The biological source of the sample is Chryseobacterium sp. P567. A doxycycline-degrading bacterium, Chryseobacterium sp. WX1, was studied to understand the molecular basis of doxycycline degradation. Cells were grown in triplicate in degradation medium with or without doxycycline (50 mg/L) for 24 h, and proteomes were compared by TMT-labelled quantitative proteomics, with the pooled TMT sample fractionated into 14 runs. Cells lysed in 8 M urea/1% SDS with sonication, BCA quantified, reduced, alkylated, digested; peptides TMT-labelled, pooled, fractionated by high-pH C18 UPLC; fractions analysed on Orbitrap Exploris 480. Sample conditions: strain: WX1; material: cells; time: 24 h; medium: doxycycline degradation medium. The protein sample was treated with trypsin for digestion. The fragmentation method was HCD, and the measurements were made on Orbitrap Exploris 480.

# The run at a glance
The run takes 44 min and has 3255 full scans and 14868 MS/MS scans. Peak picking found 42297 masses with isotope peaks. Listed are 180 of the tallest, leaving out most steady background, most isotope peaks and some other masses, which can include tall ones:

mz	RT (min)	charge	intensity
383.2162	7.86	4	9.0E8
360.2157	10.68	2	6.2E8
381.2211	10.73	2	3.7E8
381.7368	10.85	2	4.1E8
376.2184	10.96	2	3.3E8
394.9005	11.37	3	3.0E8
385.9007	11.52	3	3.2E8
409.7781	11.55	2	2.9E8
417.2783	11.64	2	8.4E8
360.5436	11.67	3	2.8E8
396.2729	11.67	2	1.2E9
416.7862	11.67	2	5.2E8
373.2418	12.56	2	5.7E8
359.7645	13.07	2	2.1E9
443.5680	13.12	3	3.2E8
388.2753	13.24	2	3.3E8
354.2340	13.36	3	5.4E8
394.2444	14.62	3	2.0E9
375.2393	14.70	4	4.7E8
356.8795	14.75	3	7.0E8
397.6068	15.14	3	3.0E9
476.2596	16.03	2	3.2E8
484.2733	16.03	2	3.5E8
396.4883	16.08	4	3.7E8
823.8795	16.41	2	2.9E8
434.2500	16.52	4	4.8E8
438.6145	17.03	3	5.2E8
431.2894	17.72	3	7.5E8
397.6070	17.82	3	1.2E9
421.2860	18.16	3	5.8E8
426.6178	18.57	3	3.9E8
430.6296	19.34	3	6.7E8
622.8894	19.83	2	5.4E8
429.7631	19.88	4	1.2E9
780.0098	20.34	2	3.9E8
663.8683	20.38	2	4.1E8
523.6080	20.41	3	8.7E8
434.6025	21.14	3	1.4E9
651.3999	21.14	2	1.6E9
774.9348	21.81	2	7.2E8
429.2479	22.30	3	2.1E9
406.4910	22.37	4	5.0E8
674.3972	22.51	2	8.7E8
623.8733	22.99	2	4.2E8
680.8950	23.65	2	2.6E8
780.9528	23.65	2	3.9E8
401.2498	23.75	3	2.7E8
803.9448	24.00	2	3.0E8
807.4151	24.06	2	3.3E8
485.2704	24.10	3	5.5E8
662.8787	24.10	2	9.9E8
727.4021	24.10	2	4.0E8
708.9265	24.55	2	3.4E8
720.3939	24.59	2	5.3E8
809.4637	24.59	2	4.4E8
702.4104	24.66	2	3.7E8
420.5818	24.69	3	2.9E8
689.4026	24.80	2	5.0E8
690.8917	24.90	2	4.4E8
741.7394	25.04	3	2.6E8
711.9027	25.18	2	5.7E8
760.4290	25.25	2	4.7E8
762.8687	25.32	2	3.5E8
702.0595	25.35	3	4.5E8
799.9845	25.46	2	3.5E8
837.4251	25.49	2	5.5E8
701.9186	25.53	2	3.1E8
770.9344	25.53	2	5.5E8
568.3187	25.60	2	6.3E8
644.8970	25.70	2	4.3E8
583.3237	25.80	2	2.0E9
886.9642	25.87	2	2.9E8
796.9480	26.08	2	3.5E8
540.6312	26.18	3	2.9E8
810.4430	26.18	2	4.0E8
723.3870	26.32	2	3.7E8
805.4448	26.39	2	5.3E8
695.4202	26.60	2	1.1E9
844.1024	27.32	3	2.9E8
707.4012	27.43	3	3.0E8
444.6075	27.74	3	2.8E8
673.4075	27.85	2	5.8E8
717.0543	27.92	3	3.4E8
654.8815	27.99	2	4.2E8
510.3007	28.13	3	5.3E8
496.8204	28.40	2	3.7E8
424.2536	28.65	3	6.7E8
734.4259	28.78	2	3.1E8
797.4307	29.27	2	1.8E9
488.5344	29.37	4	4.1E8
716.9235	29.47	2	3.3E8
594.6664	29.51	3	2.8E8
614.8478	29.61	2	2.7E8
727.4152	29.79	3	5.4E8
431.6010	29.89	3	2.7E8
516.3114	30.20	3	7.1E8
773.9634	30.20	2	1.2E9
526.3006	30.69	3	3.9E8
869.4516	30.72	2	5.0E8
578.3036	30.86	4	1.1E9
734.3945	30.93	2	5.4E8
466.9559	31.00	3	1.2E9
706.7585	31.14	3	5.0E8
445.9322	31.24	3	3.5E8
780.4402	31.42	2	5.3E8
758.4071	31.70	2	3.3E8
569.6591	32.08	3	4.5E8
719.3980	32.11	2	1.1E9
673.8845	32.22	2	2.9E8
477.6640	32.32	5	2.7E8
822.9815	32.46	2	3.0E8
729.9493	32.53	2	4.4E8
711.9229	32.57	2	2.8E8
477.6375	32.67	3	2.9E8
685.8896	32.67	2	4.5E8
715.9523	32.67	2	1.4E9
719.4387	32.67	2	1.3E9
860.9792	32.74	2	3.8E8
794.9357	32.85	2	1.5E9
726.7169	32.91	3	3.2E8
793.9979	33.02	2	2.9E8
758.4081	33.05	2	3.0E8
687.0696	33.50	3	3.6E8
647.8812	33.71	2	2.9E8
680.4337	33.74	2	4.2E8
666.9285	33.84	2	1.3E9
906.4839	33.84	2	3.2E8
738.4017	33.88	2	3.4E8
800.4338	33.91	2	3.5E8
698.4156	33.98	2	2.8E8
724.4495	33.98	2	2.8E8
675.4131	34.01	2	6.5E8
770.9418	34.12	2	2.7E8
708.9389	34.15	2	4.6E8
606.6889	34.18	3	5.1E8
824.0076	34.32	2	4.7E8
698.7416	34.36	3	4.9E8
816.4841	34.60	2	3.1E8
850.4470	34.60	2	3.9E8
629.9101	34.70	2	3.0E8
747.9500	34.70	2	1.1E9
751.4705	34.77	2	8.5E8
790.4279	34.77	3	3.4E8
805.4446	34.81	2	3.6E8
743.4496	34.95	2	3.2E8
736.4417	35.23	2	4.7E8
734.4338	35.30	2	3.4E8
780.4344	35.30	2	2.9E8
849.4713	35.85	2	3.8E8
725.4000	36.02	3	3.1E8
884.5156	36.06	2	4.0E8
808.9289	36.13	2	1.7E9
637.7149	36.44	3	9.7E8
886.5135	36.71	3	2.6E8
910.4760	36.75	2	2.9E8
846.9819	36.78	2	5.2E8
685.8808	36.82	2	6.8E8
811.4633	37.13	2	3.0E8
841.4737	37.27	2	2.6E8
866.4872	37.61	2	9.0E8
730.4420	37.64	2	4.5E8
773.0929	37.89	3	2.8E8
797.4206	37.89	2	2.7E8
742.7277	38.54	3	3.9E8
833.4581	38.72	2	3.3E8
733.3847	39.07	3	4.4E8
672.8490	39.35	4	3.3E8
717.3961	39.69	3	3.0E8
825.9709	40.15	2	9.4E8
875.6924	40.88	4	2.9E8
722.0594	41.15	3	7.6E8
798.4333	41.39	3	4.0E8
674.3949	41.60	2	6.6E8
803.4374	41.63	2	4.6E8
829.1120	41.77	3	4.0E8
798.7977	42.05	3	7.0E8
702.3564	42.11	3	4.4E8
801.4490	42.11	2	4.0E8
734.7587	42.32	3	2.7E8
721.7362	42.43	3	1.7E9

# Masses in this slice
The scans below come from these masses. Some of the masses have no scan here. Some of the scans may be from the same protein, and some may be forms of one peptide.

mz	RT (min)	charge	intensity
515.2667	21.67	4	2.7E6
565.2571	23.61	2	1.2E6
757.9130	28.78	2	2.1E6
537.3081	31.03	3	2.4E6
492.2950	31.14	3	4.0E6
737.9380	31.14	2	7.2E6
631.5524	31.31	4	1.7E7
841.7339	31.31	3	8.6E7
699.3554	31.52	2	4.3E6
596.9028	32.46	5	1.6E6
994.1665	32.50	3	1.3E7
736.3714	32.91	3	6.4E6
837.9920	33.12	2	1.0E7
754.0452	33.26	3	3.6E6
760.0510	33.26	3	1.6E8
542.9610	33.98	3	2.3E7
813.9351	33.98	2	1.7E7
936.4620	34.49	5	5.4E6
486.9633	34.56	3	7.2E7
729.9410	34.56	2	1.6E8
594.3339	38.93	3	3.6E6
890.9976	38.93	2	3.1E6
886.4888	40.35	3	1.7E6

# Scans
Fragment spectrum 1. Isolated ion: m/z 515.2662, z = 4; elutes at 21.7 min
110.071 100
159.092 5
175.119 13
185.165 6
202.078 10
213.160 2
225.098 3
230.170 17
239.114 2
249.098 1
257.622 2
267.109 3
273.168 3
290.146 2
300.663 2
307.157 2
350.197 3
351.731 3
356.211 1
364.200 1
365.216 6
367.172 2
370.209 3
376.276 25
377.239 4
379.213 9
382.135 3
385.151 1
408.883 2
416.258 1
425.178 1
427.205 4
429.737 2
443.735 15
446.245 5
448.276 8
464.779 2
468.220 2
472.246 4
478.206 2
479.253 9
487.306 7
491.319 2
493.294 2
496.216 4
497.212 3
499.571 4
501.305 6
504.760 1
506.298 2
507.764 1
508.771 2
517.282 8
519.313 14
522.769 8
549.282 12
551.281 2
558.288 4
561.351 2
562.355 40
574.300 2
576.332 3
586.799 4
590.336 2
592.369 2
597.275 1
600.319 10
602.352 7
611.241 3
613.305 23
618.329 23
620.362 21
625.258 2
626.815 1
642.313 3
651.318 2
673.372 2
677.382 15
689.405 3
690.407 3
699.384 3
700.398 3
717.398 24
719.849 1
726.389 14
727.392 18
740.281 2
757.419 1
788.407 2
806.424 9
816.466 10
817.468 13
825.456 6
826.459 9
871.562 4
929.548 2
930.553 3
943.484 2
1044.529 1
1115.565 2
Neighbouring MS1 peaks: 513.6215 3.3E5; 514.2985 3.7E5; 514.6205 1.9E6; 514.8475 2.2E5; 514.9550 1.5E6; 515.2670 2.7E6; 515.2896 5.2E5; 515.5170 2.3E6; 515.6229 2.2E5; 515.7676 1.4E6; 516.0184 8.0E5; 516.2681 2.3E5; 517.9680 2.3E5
Putative peptide: [TMT6plex]-FAATHEASAHEN[Deamidated]WK[TMT6plex] - almost certain
Identified fragments:
immonium H	110.071
y2	562.355
y1	376.276
b4	620.362
intact tag	230.170
b6^2	443.735
y3	677.382
b3	519.313
b9-H2O^2	549.282
b7^2	479.253
b5^2	379.213
y4	806.424
b8^2	522.769
b2	448.276
b4-H2O	602.352
b3-H2O	501.305
immonium W	159.092
b9^2	558.288
b12^3	499.571
y8^2	586.799
y5^2	472.246
b1	377.239
internal HE	267.109
y9-H2O^2	642.313
b5-H2O^2	370.209
y2-NH3^2	273.168
internal HEN[Deamidated]	382.135
a4	592.369
y9^2	651.318
internal TH	239.114
b9	1115.565
y4-H2O	788.407
a3	491.319
internal ASAH	367.172
y7^2	551.281
y5	943.484
b5	757.419
y6^2	507.764
b8	1044.529
b10^2	626.815
internal HEAS	425.178
y10^2	719.849
internal HE-H2O	249.098

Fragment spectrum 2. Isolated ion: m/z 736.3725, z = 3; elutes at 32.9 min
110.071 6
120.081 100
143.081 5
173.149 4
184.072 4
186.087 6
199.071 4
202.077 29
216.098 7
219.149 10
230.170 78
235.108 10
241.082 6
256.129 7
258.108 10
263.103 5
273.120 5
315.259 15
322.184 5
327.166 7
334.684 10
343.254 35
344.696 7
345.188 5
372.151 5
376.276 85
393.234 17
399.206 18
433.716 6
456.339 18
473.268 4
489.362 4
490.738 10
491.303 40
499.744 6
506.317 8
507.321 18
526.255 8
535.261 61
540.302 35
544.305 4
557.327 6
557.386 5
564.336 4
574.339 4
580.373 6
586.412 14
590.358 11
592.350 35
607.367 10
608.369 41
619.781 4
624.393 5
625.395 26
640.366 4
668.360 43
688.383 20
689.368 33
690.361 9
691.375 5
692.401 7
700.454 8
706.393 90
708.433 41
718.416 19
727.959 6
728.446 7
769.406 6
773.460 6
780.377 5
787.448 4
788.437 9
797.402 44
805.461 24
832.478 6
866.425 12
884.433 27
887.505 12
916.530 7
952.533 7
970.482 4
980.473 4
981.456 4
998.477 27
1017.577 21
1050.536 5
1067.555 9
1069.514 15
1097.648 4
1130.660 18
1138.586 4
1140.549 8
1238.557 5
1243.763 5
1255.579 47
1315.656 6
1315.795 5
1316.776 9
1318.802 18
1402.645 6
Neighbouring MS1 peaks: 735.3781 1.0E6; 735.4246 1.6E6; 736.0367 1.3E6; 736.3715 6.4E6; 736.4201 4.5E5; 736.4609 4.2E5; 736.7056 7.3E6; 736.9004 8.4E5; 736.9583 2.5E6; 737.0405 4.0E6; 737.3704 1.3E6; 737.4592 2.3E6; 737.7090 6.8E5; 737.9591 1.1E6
Putative peptide: [TMT6plex]-YFQESNAADFVNTDK[TMT6plex] - almost certain
Identified fragments:
immonium F	120.081
y4	706.393
y1	376.276
intact tag	230.170
b9	1255.579
b4	797.402
b3	668.360
y2	491.303
y3	592.350
b2	540.302
y4-NH3	689.368
b6	998.477
b5	884.433
y5	805.461
y4-H2O	688.383
b1	393.234
b7	1069.514
b5-H2O	866.425
internal QE	258.108
internal DF-CO	235.108
y5-NH3	788.437
y7	1067.555
b8	1140.549
y6	952.533
y4-H2O^2	344.696
internal NT	216.098
internal NA	186.087
a4	769.406
b10	1402.645
b9-NH3	1238.557
b4-NH3	780.377
internal DF	263.103
internal SNA	273.120
y4-NH3^2	345.188
internal AA	143.081
internal NAAD	372.151
y7-NH3	1050.536
a6	970.482
y3-H2O	574.339
b6-H2O	980.473
b6-NH3	981.456
y5-H2O	787.448
a3	640.366
y8	1138.586

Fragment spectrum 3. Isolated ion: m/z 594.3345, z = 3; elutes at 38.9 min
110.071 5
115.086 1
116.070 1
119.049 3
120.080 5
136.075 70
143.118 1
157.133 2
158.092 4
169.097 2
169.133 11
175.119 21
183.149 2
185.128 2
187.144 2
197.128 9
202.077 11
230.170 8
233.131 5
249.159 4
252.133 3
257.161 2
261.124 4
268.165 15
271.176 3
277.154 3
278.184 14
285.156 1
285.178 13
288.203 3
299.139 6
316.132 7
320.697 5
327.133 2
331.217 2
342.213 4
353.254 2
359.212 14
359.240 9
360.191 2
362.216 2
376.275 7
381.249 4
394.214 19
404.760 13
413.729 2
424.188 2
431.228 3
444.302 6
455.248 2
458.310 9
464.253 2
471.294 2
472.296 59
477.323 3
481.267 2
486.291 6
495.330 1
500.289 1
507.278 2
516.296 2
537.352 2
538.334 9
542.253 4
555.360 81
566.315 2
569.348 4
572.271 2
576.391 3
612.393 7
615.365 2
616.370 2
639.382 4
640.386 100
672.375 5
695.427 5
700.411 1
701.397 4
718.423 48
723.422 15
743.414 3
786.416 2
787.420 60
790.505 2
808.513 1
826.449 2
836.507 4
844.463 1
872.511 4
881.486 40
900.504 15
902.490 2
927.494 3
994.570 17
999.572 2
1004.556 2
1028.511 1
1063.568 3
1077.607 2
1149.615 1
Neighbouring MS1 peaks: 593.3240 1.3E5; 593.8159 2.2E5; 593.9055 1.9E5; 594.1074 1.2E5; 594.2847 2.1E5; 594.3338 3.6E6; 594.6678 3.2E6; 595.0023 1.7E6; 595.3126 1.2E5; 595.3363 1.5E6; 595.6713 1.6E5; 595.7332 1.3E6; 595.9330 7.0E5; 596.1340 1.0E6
Putative peptide: [TMT6plex]-EIPAM[Oxidation]IYYPVALR - almost certain
Identified fragments:
b4	640.386
y5	555.360
immonium Y	136.075
b5	787.420
b2	472.296
y6	718.423
y7	881.486
y1	175.119
y8	994.570
b5-CH4SO	723.422
internal PVA	268.165
b6	900.504
b1	359.212
y5^2	278.184
internal PV-CO	169.133
y4	458.310
y3	359.240
internal PV	197.128
y5-NH3	538.334
intact tag	230.170
internal PAM[Oxidation]	316.132
a4	612.393
a2	444.302
internal YY-CO	299.139
internal M[Oxidation]I-CO	233.131
y3-NH3	342.213
internal IY-CO	249.159
b6-CH4SO	836.507
b3	569.348
internal M[Oxidation]I	261.124
a6	872.511
y6-NH3	701.397
y1-NH3	158.092
internal PVAL	381.249
internal YPVA	431.228
b7	1063.568
y2	288.203
y2-NH3	271.176
internal IY	277.154
internal PA	169.097
internal AL	185.128
a1	331.217
internal AL-CO	157.133
y9-CH4SO	1077.607
b7-CH4SO	999.572
internal YPV	360.191
internal M[Oxidation]IY	424.188
internal YY	327.133

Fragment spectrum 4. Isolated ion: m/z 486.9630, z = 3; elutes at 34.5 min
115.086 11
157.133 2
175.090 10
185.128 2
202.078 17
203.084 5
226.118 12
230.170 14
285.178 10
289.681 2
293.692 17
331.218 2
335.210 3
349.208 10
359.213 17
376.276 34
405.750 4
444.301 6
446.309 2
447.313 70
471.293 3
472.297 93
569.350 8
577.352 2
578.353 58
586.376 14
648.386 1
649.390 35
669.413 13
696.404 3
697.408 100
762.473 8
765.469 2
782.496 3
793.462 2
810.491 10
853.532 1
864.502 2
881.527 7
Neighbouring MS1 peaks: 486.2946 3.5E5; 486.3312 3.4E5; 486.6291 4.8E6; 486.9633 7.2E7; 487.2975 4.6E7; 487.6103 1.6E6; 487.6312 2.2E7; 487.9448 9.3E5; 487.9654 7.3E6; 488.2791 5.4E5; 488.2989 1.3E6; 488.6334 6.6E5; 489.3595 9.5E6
Putative peptide: [TMT6plex]-ELPQLAMAK[TMT6plex] - almost certain
Identified fragments:
b4	697.408
b2	472.297
y2	447.313
y3	578.353
y4	649.390
y1	376.276
b1	359.213
intact tag	230.170
a4	669.413
internal PQ	226.118
internal AM-CO	175.090
b5	810.491
y5	762.473
b3	569.350
b6	881.527
a2	444.301
internal AM	203.084
a5	782.496
a1	331.218
internal LA-CO	157.133
b5-NH3	793.462
internal LA	185.128
b6-NH3	864.502
y3^2	289.681
a6	853.532

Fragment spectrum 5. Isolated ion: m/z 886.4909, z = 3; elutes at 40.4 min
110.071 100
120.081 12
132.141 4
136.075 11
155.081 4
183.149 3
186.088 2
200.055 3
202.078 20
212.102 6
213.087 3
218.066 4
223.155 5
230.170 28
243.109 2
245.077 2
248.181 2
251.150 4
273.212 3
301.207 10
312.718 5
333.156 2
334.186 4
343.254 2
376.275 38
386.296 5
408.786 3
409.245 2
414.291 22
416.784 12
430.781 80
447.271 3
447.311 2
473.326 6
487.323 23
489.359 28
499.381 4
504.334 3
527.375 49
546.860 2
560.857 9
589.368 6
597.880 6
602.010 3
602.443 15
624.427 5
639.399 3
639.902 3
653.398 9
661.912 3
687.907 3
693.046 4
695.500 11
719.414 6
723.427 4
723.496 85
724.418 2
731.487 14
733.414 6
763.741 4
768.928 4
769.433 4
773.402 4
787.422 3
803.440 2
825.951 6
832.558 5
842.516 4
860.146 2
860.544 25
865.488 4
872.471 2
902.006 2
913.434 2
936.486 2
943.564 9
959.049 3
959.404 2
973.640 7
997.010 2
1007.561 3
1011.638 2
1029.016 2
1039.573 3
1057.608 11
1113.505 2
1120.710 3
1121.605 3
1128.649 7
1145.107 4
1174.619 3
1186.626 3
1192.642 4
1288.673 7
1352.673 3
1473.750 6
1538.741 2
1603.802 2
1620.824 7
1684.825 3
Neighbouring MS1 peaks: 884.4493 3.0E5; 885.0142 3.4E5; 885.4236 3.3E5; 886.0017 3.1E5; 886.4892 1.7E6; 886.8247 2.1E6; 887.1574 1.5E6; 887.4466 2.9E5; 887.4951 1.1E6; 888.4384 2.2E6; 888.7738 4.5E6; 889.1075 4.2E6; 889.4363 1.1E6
Putative peptide: [TMT6plex]-AIIPVHIFGQC[Carbamidomethyl]ANM[Oxidation]EEILK[TMT6plex] - almost certain
Identified fragments:
immonium H	110.071
b5	723.496
b6^2	430.781
b3	527.375
y1	376.275
y2	489.359
intact tag	230.170
b7^2	487.323
b2	414.291
y3	602.443
y4	731.487
immonium F	120.081
y7-CH4SO	1057.608
a5	695.500
b1	301.207
b10^2	653.398
b8^2	560.857
y6-CH4SO	943.564
b7	973.640
y8-CH4SO	1128.649
y12-CH4SO	1620.824
y9-CH4SO	1288.673
y11-CH4SO	1473.750
b9^2	589.368
b11^2	733.414
b13^2	825.951
b4	624.427
internal HI-CO	223.155
a2	386.296
b12^2 13C	769.433
y8	1192.642
a3	499.381
internal PVH	334.186
internal HI	251.150
y5-H2O	842.516
b12^2	768.928
y9	1352.673
y6	1007.561
internal IPVH	447.271
b8	1120.710
a1	273.212
y12	1684.825
y7	1121.605
internal FGQ	333.156
internal GQ	186.088

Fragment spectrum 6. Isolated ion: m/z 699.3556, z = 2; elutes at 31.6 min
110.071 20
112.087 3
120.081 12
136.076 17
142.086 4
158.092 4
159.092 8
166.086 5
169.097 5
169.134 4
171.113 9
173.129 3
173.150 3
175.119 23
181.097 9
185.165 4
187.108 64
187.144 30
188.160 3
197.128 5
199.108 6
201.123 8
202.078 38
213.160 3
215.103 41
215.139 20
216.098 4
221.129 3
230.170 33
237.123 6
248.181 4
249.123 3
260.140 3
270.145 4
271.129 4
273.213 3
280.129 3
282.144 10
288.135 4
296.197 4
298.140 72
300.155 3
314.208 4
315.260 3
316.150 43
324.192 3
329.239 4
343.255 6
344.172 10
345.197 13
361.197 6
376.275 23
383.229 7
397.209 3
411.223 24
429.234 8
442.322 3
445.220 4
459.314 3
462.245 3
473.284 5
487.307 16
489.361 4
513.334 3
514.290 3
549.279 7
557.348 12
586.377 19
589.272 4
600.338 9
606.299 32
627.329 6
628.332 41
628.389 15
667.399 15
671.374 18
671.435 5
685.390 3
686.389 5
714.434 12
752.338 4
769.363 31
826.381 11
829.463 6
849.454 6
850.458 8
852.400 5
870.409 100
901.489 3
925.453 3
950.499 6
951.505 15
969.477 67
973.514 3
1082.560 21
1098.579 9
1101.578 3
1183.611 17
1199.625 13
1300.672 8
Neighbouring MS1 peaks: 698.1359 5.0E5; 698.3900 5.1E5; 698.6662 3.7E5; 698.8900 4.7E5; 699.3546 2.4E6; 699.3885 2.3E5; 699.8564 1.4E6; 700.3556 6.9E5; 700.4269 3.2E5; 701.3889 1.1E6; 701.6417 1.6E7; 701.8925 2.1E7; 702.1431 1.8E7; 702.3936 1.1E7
Putative peptide: DVTLVTYGSTWR - almost certain
Identified fragments:
y7	870.409
b3-H2O	298.140
y8	969.477
a2	187.108
b3	316.150
b2	215.103
y5	606.299
y6	769.363
internal TL-CO	187.144
b4-H2O	411.223
y1	175.119
y9	1082.560
internal TL	215.139
y10	1183.611
immonium Y	136.076
y2-NH3	344.172
b4	429.234
internal VT	201.123
immonium W	159.092
y4	549.279
y2	361.197
y7-H2O	852.400
internal TL-H2O	197.128
internal VTL	314.208
internal LV-CO	185.165
y5-NH3	589.272
y1-NH3	158.092
y6-NH3	752.338
y3-NH3	445.220
internal VTL-H2O	296.197
internal TW	288.135
internal LV	213.160
internal VT-CO	173.129
y3	462.245
internal TW-CO	260.140
immonium R-NH3	112.087

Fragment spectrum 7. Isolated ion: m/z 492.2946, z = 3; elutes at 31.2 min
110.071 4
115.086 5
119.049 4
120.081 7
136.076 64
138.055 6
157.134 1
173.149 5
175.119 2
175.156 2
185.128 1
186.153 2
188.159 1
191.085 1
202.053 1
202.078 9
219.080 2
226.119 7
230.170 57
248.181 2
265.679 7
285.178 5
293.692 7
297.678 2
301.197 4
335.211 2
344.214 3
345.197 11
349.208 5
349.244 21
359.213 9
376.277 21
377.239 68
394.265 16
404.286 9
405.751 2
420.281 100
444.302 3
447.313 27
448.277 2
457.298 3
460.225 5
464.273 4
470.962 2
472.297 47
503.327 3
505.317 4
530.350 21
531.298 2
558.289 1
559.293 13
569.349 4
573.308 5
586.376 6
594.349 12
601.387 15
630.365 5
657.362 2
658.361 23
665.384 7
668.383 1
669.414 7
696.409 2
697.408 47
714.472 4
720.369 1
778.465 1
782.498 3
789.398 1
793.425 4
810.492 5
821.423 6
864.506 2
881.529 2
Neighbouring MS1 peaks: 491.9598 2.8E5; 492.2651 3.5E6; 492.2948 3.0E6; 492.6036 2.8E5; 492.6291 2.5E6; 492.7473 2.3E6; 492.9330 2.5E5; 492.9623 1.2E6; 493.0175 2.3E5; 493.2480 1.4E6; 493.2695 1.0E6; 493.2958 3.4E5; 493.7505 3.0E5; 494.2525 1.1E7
Against scan 4, this peptide measures about 15.99 Da heavier. Recurring here: scan 4's b1, b2, b3, b4, b5, b6, y1 and y2. Moved by the same mass, divided by the ion's charge: scan 4's y3 to 594.349, y3^2 to 297.678, y4 to 665.384, y5 to 778.465.
Putative peptide: [TMT6plex]-ELPQLAM[Oxidation]AK[TMT6plex] - almost certain
Identified fragments:
intact tag	230.170
b4	697.408
b2	472.297
y2	447.313
y1	376.277
y3-CH4SO	530.350
y4-CH4SO	601.387
y3	594.349
b1	359.213
a4	669.414
y3-CH4SO^2	265.679
y4	665.384
internal QLAM[Oxidation]	460.225
b5	810.492
b3	569.349
y5-CH4SO	714.472
a2	444.302
a5	782.498
parent-CH4SO^3	470.962
y3^2	297.678
b6	881.529
b6-NH3	864.506
y5	778.465

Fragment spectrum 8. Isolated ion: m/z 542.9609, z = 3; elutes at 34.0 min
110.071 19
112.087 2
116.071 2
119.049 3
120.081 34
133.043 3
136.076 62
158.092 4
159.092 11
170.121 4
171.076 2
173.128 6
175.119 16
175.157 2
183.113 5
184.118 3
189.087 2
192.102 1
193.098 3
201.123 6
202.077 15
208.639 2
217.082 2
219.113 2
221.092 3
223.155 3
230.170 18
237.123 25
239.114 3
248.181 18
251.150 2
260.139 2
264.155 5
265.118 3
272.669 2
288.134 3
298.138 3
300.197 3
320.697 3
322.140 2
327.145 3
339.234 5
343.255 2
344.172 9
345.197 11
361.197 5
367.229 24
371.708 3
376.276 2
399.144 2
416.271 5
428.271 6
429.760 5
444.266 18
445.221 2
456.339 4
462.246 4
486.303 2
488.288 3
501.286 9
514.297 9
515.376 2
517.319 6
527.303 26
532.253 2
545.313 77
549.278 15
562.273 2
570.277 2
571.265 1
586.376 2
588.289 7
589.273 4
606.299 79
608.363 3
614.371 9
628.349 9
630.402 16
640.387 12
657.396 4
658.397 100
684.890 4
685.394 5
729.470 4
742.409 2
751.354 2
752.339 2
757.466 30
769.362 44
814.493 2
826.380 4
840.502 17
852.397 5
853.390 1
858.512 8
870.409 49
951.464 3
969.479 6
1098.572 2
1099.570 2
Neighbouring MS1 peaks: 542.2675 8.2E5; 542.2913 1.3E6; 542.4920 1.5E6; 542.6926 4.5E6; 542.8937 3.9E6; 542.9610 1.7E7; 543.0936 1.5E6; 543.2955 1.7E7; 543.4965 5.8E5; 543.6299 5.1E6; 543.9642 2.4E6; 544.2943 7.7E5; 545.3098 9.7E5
Against scan 6, this peptide measures about 229.16 Da heavier. Recurring here: scan 6's y1, y2, y3, y4, y5, y6, y7 and y8. Shifted by that mass: scan 6's b2 to 444.266, b3 to 545.313, b4 to 658.397.
Putative peptide: [TMT6plex]-DVTLVTYGSTWR - almost certain
Identified fragments:
b4	658.397
y5	606.299
b3	545.313
immonium Y	136.076
y7	870.409
y6	769.362
b5	757.466
b3-H2O	527.303
internal TY-CO	237.123
intact tag	230.170
b2	444.266
b6-H2O	840.502
a4	630.402
y1	175.119
y4	549.278
b4-H2O	640.387
b1	345.197
immonium W	159.092
y2-NH3	344.172
b6	858.512
y5-H2O	588.289
y8	969.479
internal VT-CO	173.128
a3	517.319
internal VT	201.123
y2	361.197
internal VT-H2O	183.113
a2	416.271
y7-H2O	852.397
y5-NH3	589.273
a5	729.470
y3	462.246
y1-NH3	158.092
internal TY	265.118
internal YG-CO	193.098
internal TW	288.134
y8-H2O	951.464
internal YG	221.092
y3-NH3	445.221
immonium R-NH3	112.087
internal TW-CO	260.139
y6-NH3	752.339
internal ST	189.087
internal TYG	322.140
y6-H2O	751.354
internal ST-H2O	171.076
y4-NH3	532.253
y7-NH3	853.390

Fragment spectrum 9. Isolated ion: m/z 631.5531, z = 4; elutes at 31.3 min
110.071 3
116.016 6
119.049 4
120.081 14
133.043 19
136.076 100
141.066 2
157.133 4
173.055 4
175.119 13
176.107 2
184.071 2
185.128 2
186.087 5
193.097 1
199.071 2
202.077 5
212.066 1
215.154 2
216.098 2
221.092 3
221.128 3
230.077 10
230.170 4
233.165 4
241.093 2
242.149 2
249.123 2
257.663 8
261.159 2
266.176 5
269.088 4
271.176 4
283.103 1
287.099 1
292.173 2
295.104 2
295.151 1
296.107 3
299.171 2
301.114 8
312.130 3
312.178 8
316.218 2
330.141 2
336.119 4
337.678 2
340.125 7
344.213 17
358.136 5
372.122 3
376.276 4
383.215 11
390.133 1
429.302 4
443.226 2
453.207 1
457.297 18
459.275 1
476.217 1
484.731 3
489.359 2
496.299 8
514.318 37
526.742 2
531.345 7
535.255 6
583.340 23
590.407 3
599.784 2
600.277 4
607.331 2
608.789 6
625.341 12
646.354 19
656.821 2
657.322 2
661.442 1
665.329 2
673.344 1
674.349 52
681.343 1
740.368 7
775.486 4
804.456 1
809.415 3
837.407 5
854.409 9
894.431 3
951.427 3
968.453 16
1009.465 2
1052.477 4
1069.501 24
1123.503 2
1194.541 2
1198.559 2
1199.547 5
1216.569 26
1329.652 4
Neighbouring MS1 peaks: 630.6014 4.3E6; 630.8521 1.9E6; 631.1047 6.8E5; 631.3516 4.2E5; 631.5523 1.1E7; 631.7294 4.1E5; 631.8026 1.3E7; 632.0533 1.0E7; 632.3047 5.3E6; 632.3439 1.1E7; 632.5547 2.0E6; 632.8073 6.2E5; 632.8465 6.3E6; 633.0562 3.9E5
Putative peptide: [TMT6plex]-NLGC[Carbamidomethyl]YGDGGAIFTNNDELAHR - almost certain
Identified fragments:
immonium Y	136.076
b4	674.349
b3	514.318
y10	1216.569
y9	1069.501
immonium C(cam)	133.043
a4	646.354
b2	457.297
b1	344.213
y8	968.453
immonium F	120.081
y1	175.119
y5	625.341
y3	383.215
internal ND	230.077
y7	854.409
y4	496.299
y2	312.178
internal DGGA	301.114
y6	740.368
y10^2	608.789
y9^2	535.255
b5	837.407
y10-NH3	1199.547
internal GGA	186.087
y9-NH3	1052.477
internal IF-CO	233.165
internal YGD	336.119
a2	429.302
intact tag	230.170
y11	1329.652
internal AI-CO	157.133
y10-NH3^2	600.277
internal GD	173.055
y8-NH3	951.427
immonium H	110.071
internal TNN-H2O	312.130
internal FT-CO	221.128
b6	894.431
y8^2	484.731
a5	809.415
internal YG	221.092
b7	1009.465
internal GGAI	299.171
internal FT	249.123
y9-NH3^2	526.742
y5-H2O	607.331
b9	1123.503
y10-H2O	1198.559
y10-H2O^2	599.784
internal TN	216.098
internal IF	261.159
b10	1194.541
b4-NH3	657.322
internal TNN	330.141
internal AI	185.128
y11^2	665.329
a1	316.218
y11-NH3^2	656.821
internal GAI	242.149
internal GDGG	287.099
y2-NH3	295.151
y8-NH3^2	476.217
internal YG-CO	193.097

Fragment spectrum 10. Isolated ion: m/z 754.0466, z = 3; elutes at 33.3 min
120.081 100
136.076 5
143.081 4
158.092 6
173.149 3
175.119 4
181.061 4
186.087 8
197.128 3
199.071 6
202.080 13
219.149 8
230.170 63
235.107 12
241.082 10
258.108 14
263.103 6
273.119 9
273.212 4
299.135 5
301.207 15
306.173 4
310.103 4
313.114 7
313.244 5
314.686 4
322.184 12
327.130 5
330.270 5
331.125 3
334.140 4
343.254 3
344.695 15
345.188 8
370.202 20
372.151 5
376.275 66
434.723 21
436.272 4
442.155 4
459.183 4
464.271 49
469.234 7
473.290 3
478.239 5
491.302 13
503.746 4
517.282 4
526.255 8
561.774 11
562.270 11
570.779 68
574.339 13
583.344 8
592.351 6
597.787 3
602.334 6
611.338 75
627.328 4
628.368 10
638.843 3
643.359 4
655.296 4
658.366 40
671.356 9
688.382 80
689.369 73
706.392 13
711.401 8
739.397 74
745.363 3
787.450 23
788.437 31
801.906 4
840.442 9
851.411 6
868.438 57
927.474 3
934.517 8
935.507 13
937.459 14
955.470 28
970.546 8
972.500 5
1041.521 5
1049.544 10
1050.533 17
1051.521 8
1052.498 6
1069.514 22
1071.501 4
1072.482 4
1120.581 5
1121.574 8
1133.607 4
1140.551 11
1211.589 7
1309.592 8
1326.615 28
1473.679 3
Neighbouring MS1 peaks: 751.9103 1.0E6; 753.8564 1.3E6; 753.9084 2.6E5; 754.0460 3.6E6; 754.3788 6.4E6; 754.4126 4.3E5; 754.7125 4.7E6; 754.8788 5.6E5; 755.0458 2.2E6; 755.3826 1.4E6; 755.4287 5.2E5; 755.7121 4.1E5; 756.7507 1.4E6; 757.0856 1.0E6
Putative peptide: unidentified

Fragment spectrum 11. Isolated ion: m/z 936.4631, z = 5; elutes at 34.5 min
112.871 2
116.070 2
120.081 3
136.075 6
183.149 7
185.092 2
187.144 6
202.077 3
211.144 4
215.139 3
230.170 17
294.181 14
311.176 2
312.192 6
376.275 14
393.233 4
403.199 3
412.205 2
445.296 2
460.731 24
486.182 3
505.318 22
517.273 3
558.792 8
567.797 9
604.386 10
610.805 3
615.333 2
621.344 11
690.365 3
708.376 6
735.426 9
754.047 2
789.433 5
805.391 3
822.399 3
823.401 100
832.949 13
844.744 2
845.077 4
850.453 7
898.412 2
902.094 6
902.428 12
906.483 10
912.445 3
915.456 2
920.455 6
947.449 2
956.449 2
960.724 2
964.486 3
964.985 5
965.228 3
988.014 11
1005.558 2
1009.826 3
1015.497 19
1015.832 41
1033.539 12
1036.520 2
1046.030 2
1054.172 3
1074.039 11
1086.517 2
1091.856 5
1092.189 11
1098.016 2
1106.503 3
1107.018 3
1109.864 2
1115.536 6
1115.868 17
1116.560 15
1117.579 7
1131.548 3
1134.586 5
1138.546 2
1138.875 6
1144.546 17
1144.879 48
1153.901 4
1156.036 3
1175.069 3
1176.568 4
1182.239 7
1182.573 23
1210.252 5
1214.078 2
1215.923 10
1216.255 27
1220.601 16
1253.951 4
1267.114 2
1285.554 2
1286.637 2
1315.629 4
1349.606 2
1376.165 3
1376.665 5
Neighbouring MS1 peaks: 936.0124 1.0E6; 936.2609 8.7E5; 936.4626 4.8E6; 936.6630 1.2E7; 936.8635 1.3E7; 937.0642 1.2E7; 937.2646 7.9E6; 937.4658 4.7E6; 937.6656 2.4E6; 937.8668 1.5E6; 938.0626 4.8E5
Putative peptide: [TMT6plex]-YLDSDPLTISANDHRPAYASDGDYFSK[TMT6plex]PSADDMVEK[TMT6plex] - almost certain
Identified fragments:
b5	823.401
y27^3 13C	1144.879
y23^3 13C	1015.832
y29^3 13C	1216.255
y28^3 13C	1182.573
y2	505.318
y23^3	1015.497
y27^3	1144.546
y26^3 13C	1115.868
intact tag	230.170
y9	1220.601
y3-NH3^2	294.181
y1	376.275
y11^2	832.949
b7	1033.539
b23^3 13C	902.428
y13^2	988.014
y25^3 13C	1092.189
b3	621.344
y15^2	1074.039
y12^2	906.483
y3	604.386
y29^3	1215.923
y4	735.426
y5	850.453
internal PL-CO	183.149
y28^3	1182.239
internal PLT	312.192
y26^3	1115.536
internal LT-CO	187.144
b4	708.376
b23^3	902.094
immonium Y	136.075
b6	920.455
b8	1134.586
b15^2 13C	964.985
y25^3	1091.856
y21^2 13C	1376.665
y10^2	789.433
b21^3 13C	845.077
b1	393.233
internal PL	211.144
b5-H2O	805.391
y16^2	1131.548
b4-H2O	690.365
internal PSADD	486.182
y9^2	610.805
immonium F	120.081
internal LT	215.139
b15^2	964.486
y17^2	1175.069
internal PAYA	403.199
y21^2	1376.165
internal PS	185.092
y7	1036.520
b21^3	844.744
internal SK[TMT6plex]	445.296
b24^3	956.449

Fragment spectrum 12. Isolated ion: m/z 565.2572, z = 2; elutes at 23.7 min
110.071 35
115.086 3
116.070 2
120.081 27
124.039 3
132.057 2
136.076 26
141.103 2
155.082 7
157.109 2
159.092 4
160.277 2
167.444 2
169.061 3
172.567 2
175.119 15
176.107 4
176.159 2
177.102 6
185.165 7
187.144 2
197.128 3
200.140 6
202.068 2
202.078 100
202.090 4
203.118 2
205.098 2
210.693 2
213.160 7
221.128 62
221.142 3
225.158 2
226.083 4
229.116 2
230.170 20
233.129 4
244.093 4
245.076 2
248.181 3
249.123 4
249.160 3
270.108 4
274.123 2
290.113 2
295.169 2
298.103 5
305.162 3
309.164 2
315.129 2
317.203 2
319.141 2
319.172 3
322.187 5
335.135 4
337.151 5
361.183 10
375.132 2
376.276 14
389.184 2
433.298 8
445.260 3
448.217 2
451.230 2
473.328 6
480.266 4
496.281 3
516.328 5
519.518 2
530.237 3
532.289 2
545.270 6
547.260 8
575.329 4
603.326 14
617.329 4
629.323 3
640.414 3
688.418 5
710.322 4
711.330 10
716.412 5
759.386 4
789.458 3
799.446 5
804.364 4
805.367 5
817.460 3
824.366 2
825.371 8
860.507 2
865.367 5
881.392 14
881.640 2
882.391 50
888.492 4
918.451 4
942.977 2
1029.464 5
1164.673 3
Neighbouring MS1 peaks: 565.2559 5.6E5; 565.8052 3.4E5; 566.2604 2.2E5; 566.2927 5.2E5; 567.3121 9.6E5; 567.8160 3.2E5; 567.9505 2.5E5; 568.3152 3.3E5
Putative peptide: unknown

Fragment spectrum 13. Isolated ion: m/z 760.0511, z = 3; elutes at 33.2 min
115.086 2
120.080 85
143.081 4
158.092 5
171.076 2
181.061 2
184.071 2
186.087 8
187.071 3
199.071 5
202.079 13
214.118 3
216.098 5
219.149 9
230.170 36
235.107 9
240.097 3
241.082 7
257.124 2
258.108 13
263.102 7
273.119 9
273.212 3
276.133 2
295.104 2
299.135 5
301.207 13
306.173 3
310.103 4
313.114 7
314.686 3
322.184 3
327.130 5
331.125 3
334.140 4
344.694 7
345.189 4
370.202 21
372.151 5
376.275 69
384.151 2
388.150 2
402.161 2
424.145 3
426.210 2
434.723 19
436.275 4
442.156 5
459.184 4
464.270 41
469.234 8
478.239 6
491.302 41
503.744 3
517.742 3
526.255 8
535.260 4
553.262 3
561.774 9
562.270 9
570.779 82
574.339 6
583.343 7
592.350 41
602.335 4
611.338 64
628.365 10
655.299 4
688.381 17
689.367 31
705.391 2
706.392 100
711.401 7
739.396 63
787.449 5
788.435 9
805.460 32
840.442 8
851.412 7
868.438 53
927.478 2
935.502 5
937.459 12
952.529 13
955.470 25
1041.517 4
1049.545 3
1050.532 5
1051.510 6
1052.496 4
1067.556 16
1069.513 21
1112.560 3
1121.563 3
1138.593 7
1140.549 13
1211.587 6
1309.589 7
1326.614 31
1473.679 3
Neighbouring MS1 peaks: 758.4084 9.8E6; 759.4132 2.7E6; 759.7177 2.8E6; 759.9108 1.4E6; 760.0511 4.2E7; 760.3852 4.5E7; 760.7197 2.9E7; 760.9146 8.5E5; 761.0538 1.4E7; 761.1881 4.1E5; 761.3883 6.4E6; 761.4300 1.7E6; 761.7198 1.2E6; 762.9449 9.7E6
Compared with scan 2, the neutral mass is about 71.04 Da heavier. Recurring here: that scan's y1, y2, y3, y4, y5, y6, y7 and y8. Shifted by that mass: that scan's b1 to 464.270 (b2 here), b2 to 611.338 (b3 here), b3 to 739.396 (b4 here), b4 to 868.438 (b5 here), b5 to 955.470 (b6 here).
Putative peptide: [TMT6plex]-AYFQESNAADFVNTDK[TMT6plex] - almost certain
Identified fragments:
y4	706.392
immonium F	120.080
y1	376.275
b3	611.338
b4	739.396
b5	868.438
b2	464.270
y2	491.302
y3	592.350
intact tag	230.170
y5	805.460
y4-NH3	689.367
b10	1326.614
b6	955.470
b7	1069.513
y4-H2O	688.381
y7	1067.556
y6	952.529
b1	301.207
internal QE	258.108
b8	1140.549
b6-H2O	937.459
y5-NH3	788.435
internal DF-CO	235.107
internal SNA	273.119
a5	840.442
internal NA	186.087
b10-NH3	1309.589
internal ESN-H2O	313.114
a4	711.401
a3	583.343
y4-H2O^2	344.694
internal DF	263.102
y8	1138.593
b5-NH3	851.412
b9	1211.587
y3-H2O	574.339
b7-H2O	1051.510
internal NAAD	372.151
y5-H2O	787.449
y7-NH3	1050.532
internal NA-CO	158.092
internal NT	216.098
y6-NH3	935.502
internal AA	143.081
a7	1041.517
internal ADF	334.140
internal QESN	459.184
y4-NH3^2	345.189
b7-NH3	1052.496
a2	436.275
internal VN	214.118
internal AD	187.071
b11	1473.679
y7-H2O	1049.545
internal ESN	331.125
internal QE-H2O	240.097
a1	273.212
y8-NH3	1121.563
a8	1112.560
internal ESNA	402.161
internal NAA	257.124
internal FQ	276.133
a6	927.478
internal AA-CO	115.086

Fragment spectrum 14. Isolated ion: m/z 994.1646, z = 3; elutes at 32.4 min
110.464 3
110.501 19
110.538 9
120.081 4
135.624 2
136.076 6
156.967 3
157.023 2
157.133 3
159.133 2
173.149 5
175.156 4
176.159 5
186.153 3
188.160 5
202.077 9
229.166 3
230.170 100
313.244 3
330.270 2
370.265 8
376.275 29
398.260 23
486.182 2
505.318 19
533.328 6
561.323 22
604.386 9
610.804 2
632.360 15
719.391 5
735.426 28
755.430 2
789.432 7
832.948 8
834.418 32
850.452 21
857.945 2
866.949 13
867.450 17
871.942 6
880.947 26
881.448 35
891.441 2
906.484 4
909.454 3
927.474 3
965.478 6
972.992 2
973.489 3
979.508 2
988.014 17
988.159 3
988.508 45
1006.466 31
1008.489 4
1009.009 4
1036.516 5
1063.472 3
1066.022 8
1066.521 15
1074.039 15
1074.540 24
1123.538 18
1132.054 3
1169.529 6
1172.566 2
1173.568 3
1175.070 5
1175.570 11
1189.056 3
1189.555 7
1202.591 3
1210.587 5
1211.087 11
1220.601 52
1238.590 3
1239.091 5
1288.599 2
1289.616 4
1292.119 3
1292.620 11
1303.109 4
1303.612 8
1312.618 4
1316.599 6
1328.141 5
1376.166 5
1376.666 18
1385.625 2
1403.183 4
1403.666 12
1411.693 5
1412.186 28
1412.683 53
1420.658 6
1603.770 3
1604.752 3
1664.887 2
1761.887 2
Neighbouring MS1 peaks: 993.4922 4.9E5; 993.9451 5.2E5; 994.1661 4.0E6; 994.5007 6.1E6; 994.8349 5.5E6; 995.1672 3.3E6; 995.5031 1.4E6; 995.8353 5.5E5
Against scan 11, the neutral mass is about 1697.81 Da lighter. The peaks in common include scan 11's y9, y9^2, y10^2, y11^2, y12^2, y13^2, y15^2 and y17^2.
Putative peptide: [TMT6plex]-PAYASDGDYFSK[TMT6plex]PSADDMVEK[TMT6plex] - almost certain
Identified fragments:
intact tag	230.170
y9	1220.601
b12^2 13C	881.448
b6	834.418
b8	1006.466
y1	376.275
y4	735.426
b12^2	880.947
y15^2 13C	1074.540
b2	398.260
b3	561.323
y5	850.452
y2	505.318
y8	1123.538
y13^2	988.014
y15^2	1074.039
b16^2 13C	1066.521
b4	632.360
y18^2 13C	1211.087
y17^2 13C	1175.570
y3	604.386
y11^2	832.948
b16^2	1066.022
b20^2 13C	1303.612
a2	370.265
y10^2	789.432
b18^2 13C	1189.555
a3	533.328
b9	1169.529
y6	965.478
b10	1316.599
b12-H2O^2	871.942
immonium Y	136.076
b19^2 13C	1239.091
y7	1036.516
y17^2	1175.070
y18^2	1210.587
b5	719.391
immonium F	120.081
y12^2	906.484
b20^2	1303.109
y9-H2O	1202.591
b14^2 13C	973.489
parent-H2O^3	988.159
b18^2	1189.056
b19^2	1238.590
y19^2	1292.119
internal YFSK[TMT6plex]	755.430
b14^2	972.992
b11-H2O	1385.625
y9^2	610.804
b7	891.441
internal PSADD	486.182
a10	1288.599
y11	1664.887
y13-NH3^2	979.508

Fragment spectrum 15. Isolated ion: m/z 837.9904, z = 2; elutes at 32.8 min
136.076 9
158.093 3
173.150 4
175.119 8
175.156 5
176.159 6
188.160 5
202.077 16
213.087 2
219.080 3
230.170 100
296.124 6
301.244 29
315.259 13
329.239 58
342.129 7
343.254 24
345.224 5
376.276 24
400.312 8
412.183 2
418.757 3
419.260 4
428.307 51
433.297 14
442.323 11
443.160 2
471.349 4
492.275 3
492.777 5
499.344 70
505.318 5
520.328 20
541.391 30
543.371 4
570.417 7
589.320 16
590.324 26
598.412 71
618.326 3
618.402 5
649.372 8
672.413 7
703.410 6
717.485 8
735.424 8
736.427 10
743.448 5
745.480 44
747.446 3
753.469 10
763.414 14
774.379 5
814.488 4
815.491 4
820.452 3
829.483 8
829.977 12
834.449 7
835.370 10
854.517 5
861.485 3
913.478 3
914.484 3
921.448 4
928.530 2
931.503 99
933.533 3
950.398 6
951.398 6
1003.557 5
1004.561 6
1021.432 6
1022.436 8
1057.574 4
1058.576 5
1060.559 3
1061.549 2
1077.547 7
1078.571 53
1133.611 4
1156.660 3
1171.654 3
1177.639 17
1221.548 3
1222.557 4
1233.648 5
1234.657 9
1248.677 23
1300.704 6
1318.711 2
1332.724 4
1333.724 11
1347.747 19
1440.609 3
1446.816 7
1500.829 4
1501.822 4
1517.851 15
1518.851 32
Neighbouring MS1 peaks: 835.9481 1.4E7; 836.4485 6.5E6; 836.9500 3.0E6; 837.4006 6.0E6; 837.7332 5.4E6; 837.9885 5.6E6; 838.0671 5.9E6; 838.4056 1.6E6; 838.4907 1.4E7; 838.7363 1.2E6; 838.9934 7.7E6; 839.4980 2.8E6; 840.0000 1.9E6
Putative peptide: [TMT6plex]-IVTEAANELEK[TMT6plex] - highly likely
Identified fragments:
intact tag	230.170
b1	343.254
y1	376.276
a1	315.259
b2	442.323
b4	672.413
y7 13C	1004.561
y7	1003.557
y2	505.318
b5	743.448
y3	618.402
y9	1233.648
b6 13C	815.491
y10	1332.724
b6	814.488
b8	1057.574
b3	543.371
y5	861.485
y4	747.446
b7	928.530

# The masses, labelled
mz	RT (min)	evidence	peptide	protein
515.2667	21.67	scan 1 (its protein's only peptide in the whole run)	[TMT6plex]-FAATHEASAHEN[Deamidated]WK[TMT6plex]	Nitronate monooxygenase (A0A411DU54) (rests on one peptide)
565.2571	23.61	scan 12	no label	-
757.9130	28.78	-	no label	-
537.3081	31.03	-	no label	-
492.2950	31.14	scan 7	[TMT6plex]-ELPQLAM[Oxidation]AK[TMT6plex]	Transketolase (A0A411DMD5)
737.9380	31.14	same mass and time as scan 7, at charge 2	[TMT6plex]-ELPQLAM[Oxidation]AK[TMT6plex]	Transketolase (A0A411DMD5)
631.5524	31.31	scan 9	[TMT6plex]-NLGC[Carbamidomethyl]YGDGGAIFTNNDELAHR	DegT/DnrJ/EryC1/StrS family aminotransferase (A0A411DM19)
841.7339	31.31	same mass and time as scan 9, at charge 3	[TMT6plex]-NLGC[Carbamidomethyl]YGDGGAIFTNNDELAHR	DegT/DnrJ/EryC1/StrS family aminotransferase (A0A411DM19)
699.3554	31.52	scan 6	DVTLVTYGSTWR	Transketolase (A0A411DMD5)
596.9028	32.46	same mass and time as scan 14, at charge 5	[TMT6plex]-PAYASDGDYFSK[TMT6plex]PSADDMVEK[TMT6plex]	Transketolase (A0A411DMD5)
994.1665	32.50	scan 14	[TMT6plex]-PAYASDGDYFSK[TMT6plex]PSADDMVEK[TMT6plex]	Transketolase (A0A411DMD5)
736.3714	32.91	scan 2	[TMT6plex]-YFQESNAADFVNTDK[TMT6plex]	DegT/DnrJ/EryC1/StrS family aminotransferase (A0A411DM19)
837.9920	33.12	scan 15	[TMT6plex]-IVTEAANELEK[TMT6plex]	Transketolase (A0A411DMD5)
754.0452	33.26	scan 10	no label	-
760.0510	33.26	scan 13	[TMT6plex]-AYFQESNAADFVNTDK[TMT6plex]	DegT/DnrJ/EryC1/StrS family aminotransferase (A0A411DM19)
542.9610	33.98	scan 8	[TMT6plex]-DVTLVTYGSTWR	Transketolase (A0A411DMD5)
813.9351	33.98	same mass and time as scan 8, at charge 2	[TMT6plex]-DVTLVTYGSTWR	Transketolase (A0A411DMD5)
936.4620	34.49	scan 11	[TMT6plex]-YLDSDPLTISANDHRPAYASDGDYFSK[TMT6plex]PSADDMVEK[TMT6plex]	Transketolase (A0A411DMD5)
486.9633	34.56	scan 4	[TMT6plex]-ELPQLAMAK[TMT6plex]	Transketolase (A0A411DMD5)
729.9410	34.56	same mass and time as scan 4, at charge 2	[TMT6plex]-ELPQLAMAK[TMT6plex]	Transketolase (A0A411DMD5)
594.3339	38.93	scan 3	[TMT6plex]-EIPAM[Oxidation]IYYPVALR	a variant or close relative of DegT/DnrJ/EryC1/StrS family aminotransferase (A0A411DM19)
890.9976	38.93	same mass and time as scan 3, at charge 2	[TMT6plex]-EIPAM[Oxidation]IYYPVALR	a variant or close relative of DegT/DnrJ/EryC1/StrS family aminotransferase (A0A411DM19)
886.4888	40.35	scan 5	[TMT6plex]-AIIPVHIFGQC[Carbamidomethyl]ANM[Oxidation]EEILK[TMT6plex]	DegT/DnrJ/EryC1/StrS family aminotransferase (A0A411DM19)

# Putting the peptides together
- Scans 2, 3, 5, 9 and 13: 5 peptides of DegT/DnrJ/EryC1/StrS family aminotransferase (EU348_09515, A0A411DM19, Chryseobacterium indologenes) or of its close relatives.
- Scans 4, 6, 7, 8, 11, 14 and 15: 5 peptides of Transketolase (EU348_10100, A0A411DMD5, Chryseobacterium indologenes). These scans cover residues 56-64, 676-698 and 758-793 of its 810 residues.